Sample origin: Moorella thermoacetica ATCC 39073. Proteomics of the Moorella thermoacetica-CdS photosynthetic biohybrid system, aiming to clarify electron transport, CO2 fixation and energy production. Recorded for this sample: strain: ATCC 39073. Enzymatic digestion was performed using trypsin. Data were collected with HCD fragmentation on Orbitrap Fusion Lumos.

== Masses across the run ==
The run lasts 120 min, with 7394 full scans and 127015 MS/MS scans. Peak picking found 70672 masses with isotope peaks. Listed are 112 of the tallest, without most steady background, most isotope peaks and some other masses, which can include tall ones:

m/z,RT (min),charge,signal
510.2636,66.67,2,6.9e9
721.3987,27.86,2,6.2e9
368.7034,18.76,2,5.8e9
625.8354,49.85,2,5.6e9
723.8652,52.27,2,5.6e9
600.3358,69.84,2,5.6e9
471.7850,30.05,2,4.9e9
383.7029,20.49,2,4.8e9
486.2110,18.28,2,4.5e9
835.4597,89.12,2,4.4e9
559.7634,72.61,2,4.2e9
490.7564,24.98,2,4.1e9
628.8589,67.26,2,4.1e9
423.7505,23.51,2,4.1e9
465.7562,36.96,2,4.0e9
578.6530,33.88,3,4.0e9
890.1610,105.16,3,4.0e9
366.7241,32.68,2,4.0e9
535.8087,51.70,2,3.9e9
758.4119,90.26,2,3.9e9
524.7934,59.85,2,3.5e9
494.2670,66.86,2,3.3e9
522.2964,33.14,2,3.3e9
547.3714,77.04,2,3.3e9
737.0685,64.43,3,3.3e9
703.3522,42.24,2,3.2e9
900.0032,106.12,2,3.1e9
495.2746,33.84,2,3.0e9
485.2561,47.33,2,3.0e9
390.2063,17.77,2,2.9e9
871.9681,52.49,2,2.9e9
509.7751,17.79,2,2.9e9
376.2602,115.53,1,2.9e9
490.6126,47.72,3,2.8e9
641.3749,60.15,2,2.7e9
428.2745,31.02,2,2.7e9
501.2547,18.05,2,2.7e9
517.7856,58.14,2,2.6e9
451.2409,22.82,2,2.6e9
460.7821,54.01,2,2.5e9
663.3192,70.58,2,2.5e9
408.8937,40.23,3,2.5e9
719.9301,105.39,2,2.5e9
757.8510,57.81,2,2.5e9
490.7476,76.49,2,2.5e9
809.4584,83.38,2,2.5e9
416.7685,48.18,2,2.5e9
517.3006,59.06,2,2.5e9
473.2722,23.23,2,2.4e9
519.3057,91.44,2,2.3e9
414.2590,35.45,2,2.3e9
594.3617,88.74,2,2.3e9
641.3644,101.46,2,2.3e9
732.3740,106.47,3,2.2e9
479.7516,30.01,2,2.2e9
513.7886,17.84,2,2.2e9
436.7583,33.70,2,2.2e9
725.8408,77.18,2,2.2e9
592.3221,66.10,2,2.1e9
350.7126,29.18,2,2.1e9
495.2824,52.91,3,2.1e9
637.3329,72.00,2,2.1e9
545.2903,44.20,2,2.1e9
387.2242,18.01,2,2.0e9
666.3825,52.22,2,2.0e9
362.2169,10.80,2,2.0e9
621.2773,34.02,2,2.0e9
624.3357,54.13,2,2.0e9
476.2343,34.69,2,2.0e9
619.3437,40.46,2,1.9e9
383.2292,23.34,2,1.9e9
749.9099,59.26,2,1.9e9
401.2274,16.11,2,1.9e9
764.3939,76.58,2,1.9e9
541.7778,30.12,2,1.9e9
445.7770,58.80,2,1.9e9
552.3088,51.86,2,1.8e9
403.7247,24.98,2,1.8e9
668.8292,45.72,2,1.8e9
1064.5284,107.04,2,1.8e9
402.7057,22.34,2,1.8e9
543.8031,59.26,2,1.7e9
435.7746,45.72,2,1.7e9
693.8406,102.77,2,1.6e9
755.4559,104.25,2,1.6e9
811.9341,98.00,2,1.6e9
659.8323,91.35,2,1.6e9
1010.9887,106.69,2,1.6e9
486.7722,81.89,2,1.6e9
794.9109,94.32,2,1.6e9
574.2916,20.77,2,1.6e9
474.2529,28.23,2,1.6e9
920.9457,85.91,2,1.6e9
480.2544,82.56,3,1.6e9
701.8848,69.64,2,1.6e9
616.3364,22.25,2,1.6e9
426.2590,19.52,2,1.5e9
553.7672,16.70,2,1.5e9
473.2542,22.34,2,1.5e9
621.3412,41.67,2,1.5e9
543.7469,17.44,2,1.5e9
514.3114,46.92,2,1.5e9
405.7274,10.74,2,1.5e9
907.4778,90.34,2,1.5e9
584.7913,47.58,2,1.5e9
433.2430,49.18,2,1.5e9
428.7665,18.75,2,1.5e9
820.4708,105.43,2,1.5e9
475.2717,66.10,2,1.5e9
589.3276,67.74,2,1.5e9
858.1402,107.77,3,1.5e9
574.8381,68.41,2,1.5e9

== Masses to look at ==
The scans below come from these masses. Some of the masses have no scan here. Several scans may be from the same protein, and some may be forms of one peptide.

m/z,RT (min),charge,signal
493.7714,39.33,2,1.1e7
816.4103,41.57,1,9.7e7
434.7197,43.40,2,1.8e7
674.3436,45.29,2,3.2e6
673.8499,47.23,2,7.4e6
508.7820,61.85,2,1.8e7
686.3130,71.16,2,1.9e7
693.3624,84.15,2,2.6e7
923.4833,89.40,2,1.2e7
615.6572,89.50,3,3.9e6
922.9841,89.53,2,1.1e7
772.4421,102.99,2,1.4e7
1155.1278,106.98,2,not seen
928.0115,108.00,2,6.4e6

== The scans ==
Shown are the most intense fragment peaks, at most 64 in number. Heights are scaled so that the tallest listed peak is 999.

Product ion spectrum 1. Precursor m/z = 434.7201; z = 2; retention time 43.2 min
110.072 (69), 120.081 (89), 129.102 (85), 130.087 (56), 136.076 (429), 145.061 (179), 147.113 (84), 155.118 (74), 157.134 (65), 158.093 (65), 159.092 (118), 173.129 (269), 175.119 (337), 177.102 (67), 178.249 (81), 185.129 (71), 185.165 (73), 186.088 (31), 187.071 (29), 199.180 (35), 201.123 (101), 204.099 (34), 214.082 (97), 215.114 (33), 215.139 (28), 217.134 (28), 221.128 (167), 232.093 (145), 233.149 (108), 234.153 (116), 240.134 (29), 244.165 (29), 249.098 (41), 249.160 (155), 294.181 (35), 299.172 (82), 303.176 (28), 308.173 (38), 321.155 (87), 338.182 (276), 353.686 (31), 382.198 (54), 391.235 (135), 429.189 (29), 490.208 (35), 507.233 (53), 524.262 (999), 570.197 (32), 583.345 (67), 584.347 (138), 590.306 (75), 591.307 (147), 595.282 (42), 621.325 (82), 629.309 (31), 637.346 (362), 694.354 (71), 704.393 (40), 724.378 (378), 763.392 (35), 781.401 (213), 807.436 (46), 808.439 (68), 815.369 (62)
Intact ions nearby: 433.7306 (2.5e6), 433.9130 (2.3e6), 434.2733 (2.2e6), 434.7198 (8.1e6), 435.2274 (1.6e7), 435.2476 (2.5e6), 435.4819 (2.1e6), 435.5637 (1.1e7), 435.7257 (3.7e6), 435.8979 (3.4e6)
Labelled peaks: {"175.119": "y1 +R", "338.182": "y2 +Y", "524.262": "y3 +W", "637.346": "y4 +L", "724.378": "y5 +S", "781.401": "y6 +G", "145.061": "b2 +SG", "232.093": "b3 +S", "158.093": "y1-NH3", "321.155": "y2-NH3", "507.233": "y3-NH3", "353.686": "y5-H2O^2+", "763.392": "y6-H2O", "382.198": "y6-H2O^2+", "214.082": "b3-H2O", "204.099": "a3", "173.129": "internal SL-CO", "201.123": "internal SL", "136.076": "imm. Y", "159.092": "imm. W"}
Match: SGSLWYR (confidence 99%)

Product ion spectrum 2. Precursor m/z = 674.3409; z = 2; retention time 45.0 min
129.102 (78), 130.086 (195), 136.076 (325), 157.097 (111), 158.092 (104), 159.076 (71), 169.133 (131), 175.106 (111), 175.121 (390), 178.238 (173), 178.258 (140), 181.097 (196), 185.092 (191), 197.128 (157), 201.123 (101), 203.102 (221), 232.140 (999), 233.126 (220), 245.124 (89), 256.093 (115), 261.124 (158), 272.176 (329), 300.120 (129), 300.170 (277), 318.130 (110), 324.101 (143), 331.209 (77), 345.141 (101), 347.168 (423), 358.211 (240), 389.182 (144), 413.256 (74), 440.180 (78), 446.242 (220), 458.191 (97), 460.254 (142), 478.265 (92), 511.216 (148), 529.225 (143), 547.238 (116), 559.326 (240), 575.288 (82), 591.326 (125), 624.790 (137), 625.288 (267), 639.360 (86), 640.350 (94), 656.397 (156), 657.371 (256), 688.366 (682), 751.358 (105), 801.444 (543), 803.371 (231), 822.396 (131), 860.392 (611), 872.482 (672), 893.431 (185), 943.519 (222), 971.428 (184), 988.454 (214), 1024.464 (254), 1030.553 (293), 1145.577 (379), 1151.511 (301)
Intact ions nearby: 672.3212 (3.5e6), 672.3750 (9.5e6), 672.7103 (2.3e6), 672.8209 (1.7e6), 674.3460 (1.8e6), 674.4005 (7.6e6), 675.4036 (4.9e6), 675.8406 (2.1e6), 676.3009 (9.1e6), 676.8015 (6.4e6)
Labelled peaks: {"175.121": "y1 +R", "232.140": "y2 +G", "347.168": "y3 +N(+0.98)", "446.242": "y4 +V", "559.326": "y5 +I", "688.366": "y6 +E", "801.444": "y7 +I", "872.482": "y8 +A", "943.519": "y9 +A", "1030.553": "y10 +S", "1145.577": "y11 +D", "203.102": "b2 +TT", "318.130": "b3 +D", "547.238": "b6 +SAA", "158.092": "y1-NH3", "185.092": "b2-H2O", "300.120": "b3-H2O", "458.191": "b5-H2O", "529.225": "b6-H2O", "175.106": "a2", "159.076": "internal SA", "345.141": "internal DSAA"}
Match: TTDSAAIEIVN(+0.98)GR (confidence 99%)

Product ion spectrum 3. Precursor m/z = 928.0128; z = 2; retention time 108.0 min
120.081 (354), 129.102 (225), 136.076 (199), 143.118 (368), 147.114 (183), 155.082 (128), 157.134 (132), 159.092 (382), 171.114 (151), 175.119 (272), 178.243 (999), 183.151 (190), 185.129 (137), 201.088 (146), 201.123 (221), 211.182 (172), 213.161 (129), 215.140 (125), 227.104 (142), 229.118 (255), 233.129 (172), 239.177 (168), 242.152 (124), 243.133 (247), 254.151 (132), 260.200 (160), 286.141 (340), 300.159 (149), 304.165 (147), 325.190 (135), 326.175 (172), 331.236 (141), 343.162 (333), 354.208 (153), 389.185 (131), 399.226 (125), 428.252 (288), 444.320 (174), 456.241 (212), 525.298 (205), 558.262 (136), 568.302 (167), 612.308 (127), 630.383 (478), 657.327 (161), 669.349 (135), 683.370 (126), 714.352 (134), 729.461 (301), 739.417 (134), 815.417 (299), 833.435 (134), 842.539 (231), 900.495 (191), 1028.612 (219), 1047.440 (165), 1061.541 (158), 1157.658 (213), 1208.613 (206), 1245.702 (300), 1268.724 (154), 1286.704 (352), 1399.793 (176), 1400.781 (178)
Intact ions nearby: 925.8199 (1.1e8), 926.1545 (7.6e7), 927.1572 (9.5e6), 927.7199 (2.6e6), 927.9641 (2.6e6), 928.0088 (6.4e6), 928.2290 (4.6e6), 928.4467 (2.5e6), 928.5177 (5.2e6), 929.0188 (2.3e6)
Labelled peaks: {"147.114": "y1 +K", "260.200": "y2 +L", "331.236": "y3 +A", "444.320": "y4 +L", "630.383": "y6 +GE", "729.461": "y7 +V", "842.539": "y8 +L", "1028.612": "y9 +W", "1157.658": "y10 +E", "1286.704": "y11 +E", "1399.793": "y12 +L", "171.114": "b2 +GI", "286.141": "b3 +D", "343.162": "b4 +G", "456.241": "b5 +L", "129.102": "y1-H2O", "143.118": "a2", "428.252": "a5", "300.159": "internal GEL", "399.226": "internal IDGL", "558.262": "internal LEEW", "159.092": "imm. W"}
Match: GIDGLLEEWLVGELALK (confidence 99%)

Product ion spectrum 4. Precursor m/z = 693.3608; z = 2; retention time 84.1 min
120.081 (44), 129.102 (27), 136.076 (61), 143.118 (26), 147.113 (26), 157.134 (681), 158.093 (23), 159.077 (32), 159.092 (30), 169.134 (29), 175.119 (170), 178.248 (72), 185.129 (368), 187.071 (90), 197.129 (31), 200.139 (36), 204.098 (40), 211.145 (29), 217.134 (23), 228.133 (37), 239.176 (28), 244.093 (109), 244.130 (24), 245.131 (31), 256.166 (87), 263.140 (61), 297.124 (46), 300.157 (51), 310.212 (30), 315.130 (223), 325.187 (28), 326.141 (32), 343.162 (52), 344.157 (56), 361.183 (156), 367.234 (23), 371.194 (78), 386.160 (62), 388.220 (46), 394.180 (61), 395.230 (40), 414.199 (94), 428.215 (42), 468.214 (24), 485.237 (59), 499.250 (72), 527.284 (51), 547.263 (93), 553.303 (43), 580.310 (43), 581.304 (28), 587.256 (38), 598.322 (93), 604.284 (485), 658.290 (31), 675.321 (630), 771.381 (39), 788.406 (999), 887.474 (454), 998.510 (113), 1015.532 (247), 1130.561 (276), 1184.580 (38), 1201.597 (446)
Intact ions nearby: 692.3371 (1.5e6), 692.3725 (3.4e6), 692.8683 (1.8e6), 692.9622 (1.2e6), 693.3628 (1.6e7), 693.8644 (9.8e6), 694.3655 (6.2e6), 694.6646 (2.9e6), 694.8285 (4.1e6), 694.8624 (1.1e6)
Labelled peaks: {"175.119": "y1 +R", "361.183": "y3 +GE", "547.263": "y4 +W", "604.284": "y5 +G", "675.321": "y6 +A", "788.406": "y7 +L", "887.474": "y8 +V", "1015.532": "y9 +Q", "1130.561": "y10 +D", "1201.597": "y11 +A", "185.129": "b2 +AI", "256.166": "b3 +A", "371.194": "b4 +D", "499.250": "b5 +Q", "598.322": "b6 +V", "158.093": "y1-NH3", "344.157": "y3-NH3", "587.256": "y5-NH3", "658.290": "y6-NH3", "771.381": "y7-NH3", "998.510": "y9-NH3", "1184.580": "y11-NH3", "580.310": "b6-H2O", "157.134": "a2", "159.077": "internal AD-CO", "187.071": "internal AD", "200.139": "internal QV-CO", "228.133": "internal QV", "244.093": "internal DQ", "300.157": "internal IAD", "315.130": "internal ADQ", "343.162": "internal DQV", "414.199": "internal ADQV", "428.215": "internal IADQ", "159.092": "imm. W"}
Match: AIADQVLAGWGER (confidence 99%)

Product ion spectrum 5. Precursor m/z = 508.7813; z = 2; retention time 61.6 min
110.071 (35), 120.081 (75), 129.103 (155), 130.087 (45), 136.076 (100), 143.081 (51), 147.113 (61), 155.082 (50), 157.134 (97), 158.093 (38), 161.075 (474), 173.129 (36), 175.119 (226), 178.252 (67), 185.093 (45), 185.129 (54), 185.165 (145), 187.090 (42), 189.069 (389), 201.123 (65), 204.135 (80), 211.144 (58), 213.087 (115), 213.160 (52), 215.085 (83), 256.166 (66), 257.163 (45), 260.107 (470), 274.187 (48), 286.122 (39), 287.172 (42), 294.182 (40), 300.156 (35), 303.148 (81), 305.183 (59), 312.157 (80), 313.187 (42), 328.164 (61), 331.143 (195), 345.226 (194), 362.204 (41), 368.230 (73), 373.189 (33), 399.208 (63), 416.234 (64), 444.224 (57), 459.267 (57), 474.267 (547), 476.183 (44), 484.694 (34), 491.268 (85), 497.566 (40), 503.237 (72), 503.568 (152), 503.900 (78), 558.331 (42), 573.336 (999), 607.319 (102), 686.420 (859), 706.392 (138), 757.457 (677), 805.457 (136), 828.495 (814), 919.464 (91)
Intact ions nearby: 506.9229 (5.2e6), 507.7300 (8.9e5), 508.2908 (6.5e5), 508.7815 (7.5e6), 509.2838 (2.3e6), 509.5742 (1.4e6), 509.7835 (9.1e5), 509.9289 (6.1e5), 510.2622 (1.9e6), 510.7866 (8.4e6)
Labelled peaks: {"175.119": "y1 +R", "274.187": "y2 +V", "345.226": "y3 +A", "474.267": "y4 +E", "573.336": "y5 +V", "287.172": "y5^2+", "686.420": "y6 +L", "757.457": "y7 +A", "828.495": "y8 +A", "189.069": "b2 +GM", "260.107": "b3 +A", "331.143": "b4 +A", "444.224": "b5 +L", "158.093": "y1-NH3", "257.163": "y2-NH3", "161.075": "a2", "303.148": "a4", "416.234": "a5", "143.081": "internal AA", "157.134": "internal AL-CO", "185.129": "internal AL", "185.165": "internal LV-CO", "213.160": "internal LV", "256.166": "internal AAL", "300.156": "internal VEA"}
Match: GMAALVEAVR (confidence 99%)

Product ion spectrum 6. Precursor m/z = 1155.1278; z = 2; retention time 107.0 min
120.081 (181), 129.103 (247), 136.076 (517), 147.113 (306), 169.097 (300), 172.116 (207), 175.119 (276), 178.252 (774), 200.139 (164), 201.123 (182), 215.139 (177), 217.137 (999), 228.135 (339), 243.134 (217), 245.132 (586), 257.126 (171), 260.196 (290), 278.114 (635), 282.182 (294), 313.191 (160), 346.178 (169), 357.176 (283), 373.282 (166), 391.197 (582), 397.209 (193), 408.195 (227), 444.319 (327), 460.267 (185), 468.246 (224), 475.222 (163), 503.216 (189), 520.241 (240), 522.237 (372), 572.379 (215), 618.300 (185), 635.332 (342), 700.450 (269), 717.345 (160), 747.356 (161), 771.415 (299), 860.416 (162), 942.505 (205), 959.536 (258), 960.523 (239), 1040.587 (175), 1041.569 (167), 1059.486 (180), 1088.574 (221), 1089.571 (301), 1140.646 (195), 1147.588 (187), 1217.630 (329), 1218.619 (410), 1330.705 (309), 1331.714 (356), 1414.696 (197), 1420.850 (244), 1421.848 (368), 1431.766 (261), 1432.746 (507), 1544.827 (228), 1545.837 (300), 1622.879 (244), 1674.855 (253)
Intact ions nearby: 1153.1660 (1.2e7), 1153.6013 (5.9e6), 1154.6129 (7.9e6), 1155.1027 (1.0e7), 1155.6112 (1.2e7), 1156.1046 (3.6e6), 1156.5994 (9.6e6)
Labelled peaks: {"175.119": "y1 +R", "460.267": "y3 +VW", "771.415": "y6 +PVD", "1040.587": "y9 +VGL", "1420.850": "y13", "1622.879": "y15 +SN(+0.98)", "1421.848": "y13 isotope"}
Match: AGSGIMGISN(+0.98)PALVVGLPVDVWR (confidence 30%); alternatively AGSGIMGISNPALVVGLPVDVWR as its M+1 isotope (confidence 25%); alternatively another sequence or form (confidence 45%)
Deamidation and a 13C precursor both add about 1 Da.

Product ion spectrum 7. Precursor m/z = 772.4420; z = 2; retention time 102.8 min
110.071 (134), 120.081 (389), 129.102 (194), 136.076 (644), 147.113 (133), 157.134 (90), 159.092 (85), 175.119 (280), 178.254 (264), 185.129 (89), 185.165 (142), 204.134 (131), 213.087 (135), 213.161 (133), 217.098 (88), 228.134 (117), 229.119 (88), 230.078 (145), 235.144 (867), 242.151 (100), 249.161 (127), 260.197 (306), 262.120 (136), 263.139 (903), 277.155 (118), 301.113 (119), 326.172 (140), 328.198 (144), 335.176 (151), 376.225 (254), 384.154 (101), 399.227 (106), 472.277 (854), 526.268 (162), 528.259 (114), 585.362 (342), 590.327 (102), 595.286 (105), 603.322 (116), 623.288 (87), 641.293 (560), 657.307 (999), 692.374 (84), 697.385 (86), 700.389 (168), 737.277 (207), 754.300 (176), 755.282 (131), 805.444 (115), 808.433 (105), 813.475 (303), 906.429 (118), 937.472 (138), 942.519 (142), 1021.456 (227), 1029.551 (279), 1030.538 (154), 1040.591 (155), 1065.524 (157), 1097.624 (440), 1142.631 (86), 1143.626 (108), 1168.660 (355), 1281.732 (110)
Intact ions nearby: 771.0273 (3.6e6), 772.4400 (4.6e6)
Labelled peaks: {"147.113": "y1 +K", "260.197": "y2 +L", "472.277": "y4 +PD", "585.362": "y5 +L", "700.389": "y6 +D", "813.475": "y7 +L", "1040.591": "y10 +GGI", "1097.624": "y11 +G", "1168.660": "y12 +A", "263.139": "b2 +VY", "376.225": "b3 +L", "129.102": "y1-H2O", "235.144": "a2", "157.134": "internal LA-CO", "185.129": "internal LA", "213.087": "internal PD", "228.134": "internal GGI", "229.119": "internal LD", "242.151": "internal LAG", "249.161": "internal YL-CO", "277.155": "internal YL", "326.172": "internal DLP", "399.227": "internal GILD", "136.076": "imm. Y"}
Match: VYLAGGGILDLPDLK (confidence 99%)

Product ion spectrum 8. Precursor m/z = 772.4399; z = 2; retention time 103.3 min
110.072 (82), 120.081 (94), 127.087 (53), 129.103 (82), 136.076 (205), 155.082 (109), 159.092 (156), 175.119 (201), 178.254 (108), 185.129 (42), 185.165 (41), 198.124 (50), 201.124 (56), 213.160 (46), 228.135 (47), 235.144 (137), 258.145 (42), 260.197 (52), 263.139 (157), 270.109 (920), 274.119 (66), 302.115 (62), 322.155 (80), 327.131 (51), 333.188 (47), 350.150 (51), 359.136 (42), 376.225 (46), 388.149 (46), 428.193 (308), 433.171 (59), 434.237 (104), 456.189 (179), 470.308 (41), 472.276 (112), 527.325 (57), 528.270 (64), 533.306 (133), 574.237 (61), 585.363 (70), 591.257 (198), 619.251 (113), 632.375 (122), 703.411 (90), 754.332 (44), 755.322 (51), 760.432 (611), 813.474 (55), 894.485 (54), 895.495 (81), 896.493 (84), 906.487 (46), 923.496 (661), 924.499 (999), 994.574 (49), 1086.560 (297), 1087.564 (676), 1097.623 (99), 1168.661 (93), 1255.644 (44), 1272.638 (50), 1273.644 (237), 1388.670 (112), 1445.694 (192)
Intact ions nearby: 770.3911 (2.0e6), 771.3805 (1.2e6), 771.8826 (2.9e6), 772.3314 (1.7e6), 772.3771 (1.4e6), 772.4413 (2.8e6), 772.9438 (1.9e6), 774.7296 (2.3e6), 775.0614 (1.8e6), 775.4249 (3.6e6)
The same precursor as scan 7. Shared peaks include scan 7's b2, b3, y2, y4, y5, y7, y11 and y12.
Labelled peaks: {"260.197": "y2 +LK", "472.276": "y4 +PD", "585.363": "y5 +L", "813.474": "y7 +LD", "1097.623": "y11", "1168.661": "y12 +A", "263.139": "b2 +VY", "376.225": "b3 +L", "129.103": "y1-H2O", "632.375": "y13-H2O^2+", "235.144": "a2", "136.076": "imm. Y"}
Match: VYLAGGGILDLPDLK (confidence 90%)

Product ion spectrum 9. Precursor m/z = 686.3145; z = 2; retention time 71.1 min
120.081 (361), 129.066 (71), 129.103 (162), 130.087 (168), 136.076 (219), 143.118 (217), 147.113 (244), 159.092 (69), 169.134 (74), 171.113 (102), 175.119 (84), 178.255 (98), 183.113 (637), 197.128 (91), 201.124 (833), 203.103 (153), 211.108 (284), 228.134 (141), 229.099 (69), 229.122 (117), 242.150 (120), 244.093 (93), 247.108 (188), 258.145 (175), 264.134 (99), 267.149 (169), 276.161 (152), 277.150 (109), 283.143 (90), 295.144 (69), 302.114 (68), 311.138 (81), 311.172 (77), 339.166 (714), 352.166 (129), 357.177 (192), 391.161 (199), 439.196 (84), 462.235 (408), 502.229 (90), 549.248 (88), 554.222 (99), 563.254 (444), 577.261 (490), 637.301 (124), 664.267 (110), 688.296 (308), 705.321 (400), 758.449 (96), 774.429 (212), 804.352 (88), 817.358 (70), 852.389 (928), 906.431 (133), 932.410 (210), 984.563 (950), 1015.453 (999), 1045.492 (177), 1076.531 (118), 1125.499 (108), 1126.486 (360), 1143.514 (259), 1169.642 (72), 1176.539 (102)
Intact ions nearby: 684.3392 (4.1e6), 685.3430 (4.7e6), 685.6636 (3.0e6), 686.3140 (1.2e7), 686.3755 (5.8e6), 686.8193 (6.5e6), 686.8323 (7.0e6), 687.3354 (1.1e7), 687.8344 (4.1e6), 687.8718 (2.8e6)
Labelled peaks: {"147.113": "y1 +K", "462.235": "y3 +WE", "577.261": "y4 +D", "705.321": "y5 +Q", "852.389": "y6 +F", "1015.453": "y7 +Y", "1143.514": "y8 +Q", "229.122": "b2 +EV", "357.177": "b3 +Q", "129.103": "y1-H2O", "130.087": "y1-NH3", "258.145": "y2-H2O", "688.296": "y5-NH3", "1125.499": "y8-H2O", "1126.486": "y8-NH3", "563.254": "y8-H2O^2+", "211.108": "b2-H2O", "339.166": "b3-H2O", "502.229": "b4-H2O", "201.124": "a2", "228.134": "internal VQ", "244.093": "internal QD", "283.143": "internal YF-CO", "302.114": "internal DW", "311.138": "internal YF", "391.161": "internal FQD", "439.196": "internal QYF", "554.222": "internal YFQD", "120.081": "imm. F", "136.076": "imm. Y", "159.092": "imm. W"}
Match: EVQYFQDWEK (confidence 99%)
Apparently also in the isolation window: VPMLGADGWDSPK (2+, m/z 686.83): b2 197.128, y7 804.352, y9 932.410, y10 1045.492, y11 1176.539

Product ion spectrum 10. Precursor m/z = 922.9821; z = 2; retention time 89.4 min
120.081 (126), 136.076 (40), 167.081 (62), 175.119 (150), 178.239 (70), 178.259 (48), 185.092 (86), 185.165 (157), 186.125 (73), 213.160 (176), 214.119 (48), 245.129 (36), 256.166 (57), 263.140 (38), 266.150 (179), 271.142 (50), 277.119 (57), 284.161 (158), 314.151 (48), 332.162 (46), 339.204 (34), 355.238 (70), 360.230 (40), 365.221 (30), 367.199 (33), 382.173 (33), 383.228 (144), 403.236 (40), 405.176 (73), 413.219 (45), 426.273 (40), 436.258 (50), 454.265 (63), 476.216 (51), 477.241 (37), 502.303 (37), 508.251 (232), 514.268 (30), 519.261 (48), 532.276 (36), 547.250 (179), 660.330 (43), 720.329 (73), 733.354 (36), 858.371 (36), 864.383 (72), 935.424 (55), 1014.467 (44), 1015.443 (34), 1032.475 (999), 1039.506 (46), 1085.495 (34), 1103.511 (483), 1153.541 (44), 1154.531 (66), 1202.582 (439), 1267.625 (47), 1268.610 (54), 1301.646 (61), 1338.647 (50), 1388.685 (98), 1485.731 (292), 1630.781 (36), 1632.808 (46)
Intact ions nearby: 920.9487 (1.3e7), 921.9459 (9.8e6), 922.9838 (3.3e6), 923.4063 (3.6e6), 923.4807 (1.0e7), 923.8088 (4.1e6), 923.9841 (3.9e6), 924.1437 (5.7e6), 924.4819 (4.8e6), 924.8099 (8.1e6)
Labelled peaks: {"175.119": "y1 +R", "508.251": "y4 +AFD", "720.329": "y6 +PD", "864.383": "y8 +GS", "935.424": "y9 +A", "1032.475": "y10 +P", "1103.511": "y11 +A", "1202.582": "y12 +V", "1301.646": "y13 +V", "1388.685": "y14 +S", "1485.731": "y15 +P", "1632.808": "y16 +F", "213.160": "b2 +VI", "360.230": "b3 +F", "1014.467": "y10-H2O", "1015.443": "y10-NH3", "1085.495": "y11-H2O", "185.165": "a2", "167.081": "internal PS-H2O", "185.092": "internal PS", "245.129": "internal FP", "266.150": "internal PSV-H2O", "284.161": "internal PSV", "314.151": "internal FPS-H2O", "332.162": "internal FPS", "339.204": "internal VAPA", "383.228": "internal PSVV", "454.265": "internal PSVVA", "120.081": "imm. F"}
Match: VIFPSVVAPAGSPDAFDR (confidence 99%)

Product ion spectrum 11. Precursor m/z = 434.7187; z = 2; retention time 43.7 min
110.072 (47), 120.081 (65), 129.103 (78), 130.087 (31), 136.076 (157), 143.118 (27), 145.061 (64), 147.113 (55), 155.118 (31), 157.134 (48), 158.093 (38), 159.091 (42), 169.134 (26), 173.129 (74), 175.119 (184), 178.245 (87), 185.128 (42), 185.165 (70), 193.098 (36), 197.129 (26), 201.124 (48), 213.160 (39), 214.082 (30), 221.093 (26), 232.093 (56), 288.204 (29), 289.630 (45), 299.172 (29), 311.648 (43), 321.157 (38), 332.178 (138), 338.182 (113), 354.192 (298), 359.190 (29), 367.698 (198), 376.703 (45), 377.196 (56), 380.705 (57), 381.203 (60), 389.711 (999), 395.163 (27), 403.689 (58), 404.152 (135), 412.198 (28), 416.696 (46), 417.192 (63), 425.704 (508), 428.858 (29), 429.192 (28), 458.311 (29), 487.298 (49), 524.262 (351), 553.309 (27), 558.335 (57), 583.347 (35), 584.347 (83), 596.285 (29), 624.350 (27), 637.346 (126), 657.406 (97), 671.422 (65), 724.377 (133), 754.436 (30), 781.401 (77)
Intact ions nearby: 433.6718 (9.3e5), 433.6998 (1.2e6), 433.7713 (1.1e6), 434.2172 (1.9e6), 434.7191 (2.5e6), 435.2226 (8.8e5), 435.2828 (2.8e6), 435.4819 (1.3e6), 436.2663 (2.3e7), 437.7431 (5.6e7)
The same precursor as scan 1 and at about the same time. Recurring here: scan 1's b2, b3, y1, y2, y3, y4, y5 and y6.
Labelled peaks: {"175.119": "y1 +R", "338.182": "y2 +Y", "524.262": "y3 +W", "637.346": "y4 +L", "724.377": "y5 +S", "781.401": "y6 +G", "145.061": "b2 +SG", "232.093": "b3 +S", "158.093": "y1-NH3", "321.157": "y2-NH3", "214.082": "b3-H2O", "136.076": "imm. Y", "159.091": "imm. W"}
Match: SGSLWYR (confidence 99%)

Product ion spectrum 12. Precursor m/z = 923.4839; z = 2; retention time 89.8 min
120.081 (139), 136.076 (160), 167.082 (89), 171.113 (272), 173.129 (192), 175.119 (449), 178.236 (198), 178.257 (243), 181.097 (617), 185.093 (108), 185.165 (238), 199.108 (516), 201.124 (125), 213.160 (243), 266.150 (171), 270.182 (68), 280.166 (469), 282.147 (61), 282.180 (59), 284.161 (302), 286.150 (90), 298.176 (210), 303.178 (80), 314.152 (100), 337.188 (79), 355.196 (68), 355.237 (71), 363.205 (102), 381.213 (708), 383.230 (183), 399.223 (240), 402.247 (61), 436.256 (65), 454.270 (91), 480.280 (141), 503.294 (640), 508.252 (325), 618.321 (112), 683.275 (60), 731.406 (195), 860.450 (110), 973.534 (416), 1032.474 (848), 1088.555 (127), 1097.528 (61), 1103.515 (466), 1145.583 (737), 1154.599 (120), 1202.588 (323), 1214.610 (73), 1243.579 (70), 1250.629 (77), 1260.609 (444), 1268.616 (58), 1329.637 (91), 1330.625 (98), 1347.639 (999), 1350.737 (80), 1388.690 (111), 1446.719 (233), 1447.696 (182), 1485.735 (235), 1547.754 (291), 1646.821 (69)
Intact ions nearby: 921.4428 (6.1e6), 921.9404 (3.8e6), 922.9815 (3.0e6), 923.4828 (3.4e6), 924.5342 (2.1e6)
Labelled peaks: {"175.119": "y1 +R", "508.252": "y4 +AFD", "1032.474": "y10", "1103.515": "y11 +A", "1202.588": "y12 +V", "1388.690": "y14 +SV", "1485.735": "y15 +P", "213.160": "b2 +VI", "185.165": "a2", "266.150": "internal PSV-H2O", "270.182": "internal VVA", "284.161": "internal PSV", "383.230": "internal PSVV", "454.270": "internal PSVVA", "120.081": "imm. F"}
Match: VIFPSVVAPAGSPDAFDR as its M+1 isotope (confidence 90%)

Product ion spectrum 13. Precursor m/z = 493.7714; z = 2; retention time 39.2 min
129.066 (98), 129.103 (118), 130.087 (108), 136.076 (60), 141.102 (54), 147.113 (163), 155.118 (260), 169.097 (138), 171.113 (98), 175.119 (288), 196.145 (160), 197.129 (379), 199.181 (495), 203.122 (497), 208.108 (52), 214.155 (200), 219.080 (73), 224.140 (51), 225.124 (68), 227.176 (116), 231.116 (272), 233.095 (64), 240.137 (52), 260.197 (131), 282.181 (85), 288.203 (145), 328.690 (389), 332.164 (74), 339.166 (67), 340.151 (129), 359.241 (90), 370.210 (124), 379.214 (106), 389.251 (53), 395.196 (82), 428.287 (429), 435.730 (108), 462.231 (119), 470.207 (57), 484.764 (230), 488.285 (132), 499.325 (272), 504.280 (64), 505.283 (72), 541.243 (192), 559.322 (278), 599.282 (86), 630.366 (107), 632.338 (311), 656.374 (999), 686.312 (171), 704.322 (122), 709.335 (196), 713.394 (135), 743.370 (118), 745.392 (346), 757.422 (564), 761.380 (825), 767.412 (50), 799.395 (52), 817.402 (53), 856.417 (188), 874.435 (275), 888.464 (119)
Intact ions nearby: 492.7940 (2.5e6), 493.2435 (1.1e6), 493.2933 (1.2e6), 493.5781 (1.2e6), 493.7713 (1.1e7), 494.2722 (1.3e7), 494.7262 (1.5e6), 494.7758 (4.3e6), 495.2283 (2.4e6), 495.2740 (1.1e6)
Labelled peaks: {"147.113": "y1 +K", "260.197": "y2 +I", "428.287": "y4 +PA", "499.325": "y5 +A", "630.366": "y6 +M", "745.392": "y7 +D", "129.103": "y1-H2O", "130.087": "y1-NH3", "224.140": "b2-H2O", "225.124": "b2-NH3", "339.166": "b3-H2O", "340.151": "b3-NH3", "470.207": "b4-H2O", "541.243": "b5-H2O", "709.335": "b7-H2O", "214.155": "a2", "484.764": "prec-H2O^2+", "240.137": "internal APA", "282.181": "internal PAI"}
Match: QIDMAPAIK (confidence 99%)
Apparently also in the isolation window: VMTPAEALR (2+, m/z 494.27): y1 175.119, b2 231.116, y2 288.203, b3 332.164, y3 359.241, y4 488.285, y5 559.322, y6 656.374, y7 757.422, y8 888.464

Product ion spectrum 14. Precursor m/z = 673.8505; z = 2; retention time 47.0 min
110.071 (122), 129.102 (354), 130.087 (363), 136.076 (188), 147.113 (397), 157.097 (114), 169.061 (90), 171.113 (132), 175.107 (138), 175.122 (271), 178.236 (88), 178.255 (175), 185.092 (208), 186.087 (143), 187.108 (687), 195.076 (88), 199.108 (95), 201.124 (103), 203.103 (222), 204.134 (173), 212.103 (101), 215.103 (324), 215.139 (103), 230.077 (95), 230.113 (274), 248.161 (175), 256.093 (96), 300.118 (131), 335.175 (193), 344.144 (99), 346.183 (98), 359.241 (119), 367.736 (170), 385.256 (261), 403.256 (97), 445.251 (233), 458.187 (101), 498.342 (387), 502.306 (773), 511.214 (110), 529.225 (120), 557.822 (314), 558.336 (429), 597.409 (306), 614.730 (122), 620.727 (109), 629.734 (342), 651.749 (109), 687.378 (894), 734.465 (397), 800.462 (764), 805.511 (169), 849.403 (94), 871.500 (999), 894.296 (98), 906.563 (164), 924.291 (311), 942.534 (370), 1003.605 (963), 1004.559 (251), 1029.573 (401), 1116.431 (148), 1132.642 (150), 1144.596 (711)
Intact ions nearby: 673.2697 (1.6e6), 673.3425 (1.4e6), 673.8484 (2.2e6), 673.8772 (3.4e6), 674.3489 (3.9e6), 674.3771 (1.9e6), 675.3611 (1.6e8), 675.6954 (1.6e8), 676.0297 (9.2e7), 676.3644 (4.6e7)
Compared with scan 2, this peptide measures about 0.98 Da lighter. Recurring here: that scan's b2 and y1. Shifted by that mass: scan 2's y3 to 346.183, y4 to 445.251, y5 to 558.336, y6 to 687.378, y7 to 800.462.
Labelled peaks: {"175.122": "y1 +R", "346.183": "y3 +NG", "445.251": "y4 +V", "558.336": "y5 +I", "687.378": "y6 +E", "800.462": "y7 +I", "871.500": "y8 +A", "942.534": "y9 +A", "1029.573": "y10 +S", "1144.596": "y11 +D", "203.103": "b2 +TT", "185.092": "b2-H2O", "300.118": "b3-H2O", "458.187": "b5-H2O", "529.225": "b6-H2O", "175.107": "a2", "212.103": "internal SAA-H2O", "230.113": "internal SAA"}
Match: TTDSAAIEIVNGR (confidence 99%)

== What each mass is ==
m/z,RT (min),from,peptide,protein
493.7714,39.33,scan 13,QIDMAPAIK,Plasmid segregation actin-type ATPase ParM (Q2RLL0)
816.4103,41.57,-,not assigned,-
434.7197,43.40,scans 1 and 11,SGSLWYR,Plasmid segregation actin-type ATPase ParM (Q2RLL0)
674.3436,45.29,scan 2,TTDSAAIEIVN(+0.98)GR,Plasmid segregation actin-type ATPase ParM (Q2RLL0)
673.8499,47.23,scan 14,TTDSAAIEIVNGR,Plasmid segregation actin-type ATPase ParM (Q2RLL0)
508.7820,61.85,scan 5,GMAALVEAVR,Plasmid segregation actin-type ATPase ParM (Q2RLL0)
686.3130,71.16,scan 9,EVQYFQDWEK,Plasmid segregation actin-type ATPase ParM (Q2RLL0)
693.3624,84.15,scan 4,AIADQVLAGWGER,Plasmid segregation actin-type ATPase ParM (Q2RLL0)
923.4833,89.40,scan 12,VIFPSVVAPAGSPDAFDR as its M+1 isotope,Plasmid segregation actin-type ATPase ParM (Q2RLL0)
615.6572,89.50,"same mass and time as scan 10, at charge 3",VIFPSVVAPAGSPDAFDR,Plasmid segregation actin-type ATPase ParM (Q2RLL0)
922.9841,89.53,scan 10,VIFPSVVAPAGSPDAFDR,Plasmid segregation actin-type ATPase ParM (Q2RLL0)
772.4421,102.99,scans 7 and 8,VYLAGGGILDLPDLK,Plasmid segregation actin-type ATPase ParM (Q2RLL0)
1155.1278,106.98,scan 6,AGSGIMGISN(+0.98)PALVVGLPVDVWR (only a guess),"Plasmid segregation actin-type ATPase ParM (Q2RLL0), if the peptide is right"
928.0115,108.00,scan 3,GIDGLLEEWLVGELALK,Plasmid segregation actin-type ATPase ParM (Q2RLL0)

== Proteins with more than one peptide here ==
- Scans 1, 2, 3, 4, 5, 7, 8, 9, 10, 11, 12, 13 and 14: 9 peptides of Plasmid segregation actin-type ATPase ParM (Moth_0345, Q2RLL0). These scans cover residues 32-49, 64-80, 84-93, 203-215, 229-238, 260-266, 269-277, 286-298 and 305-319 of its 348 residues. Scan 6 may belong here too.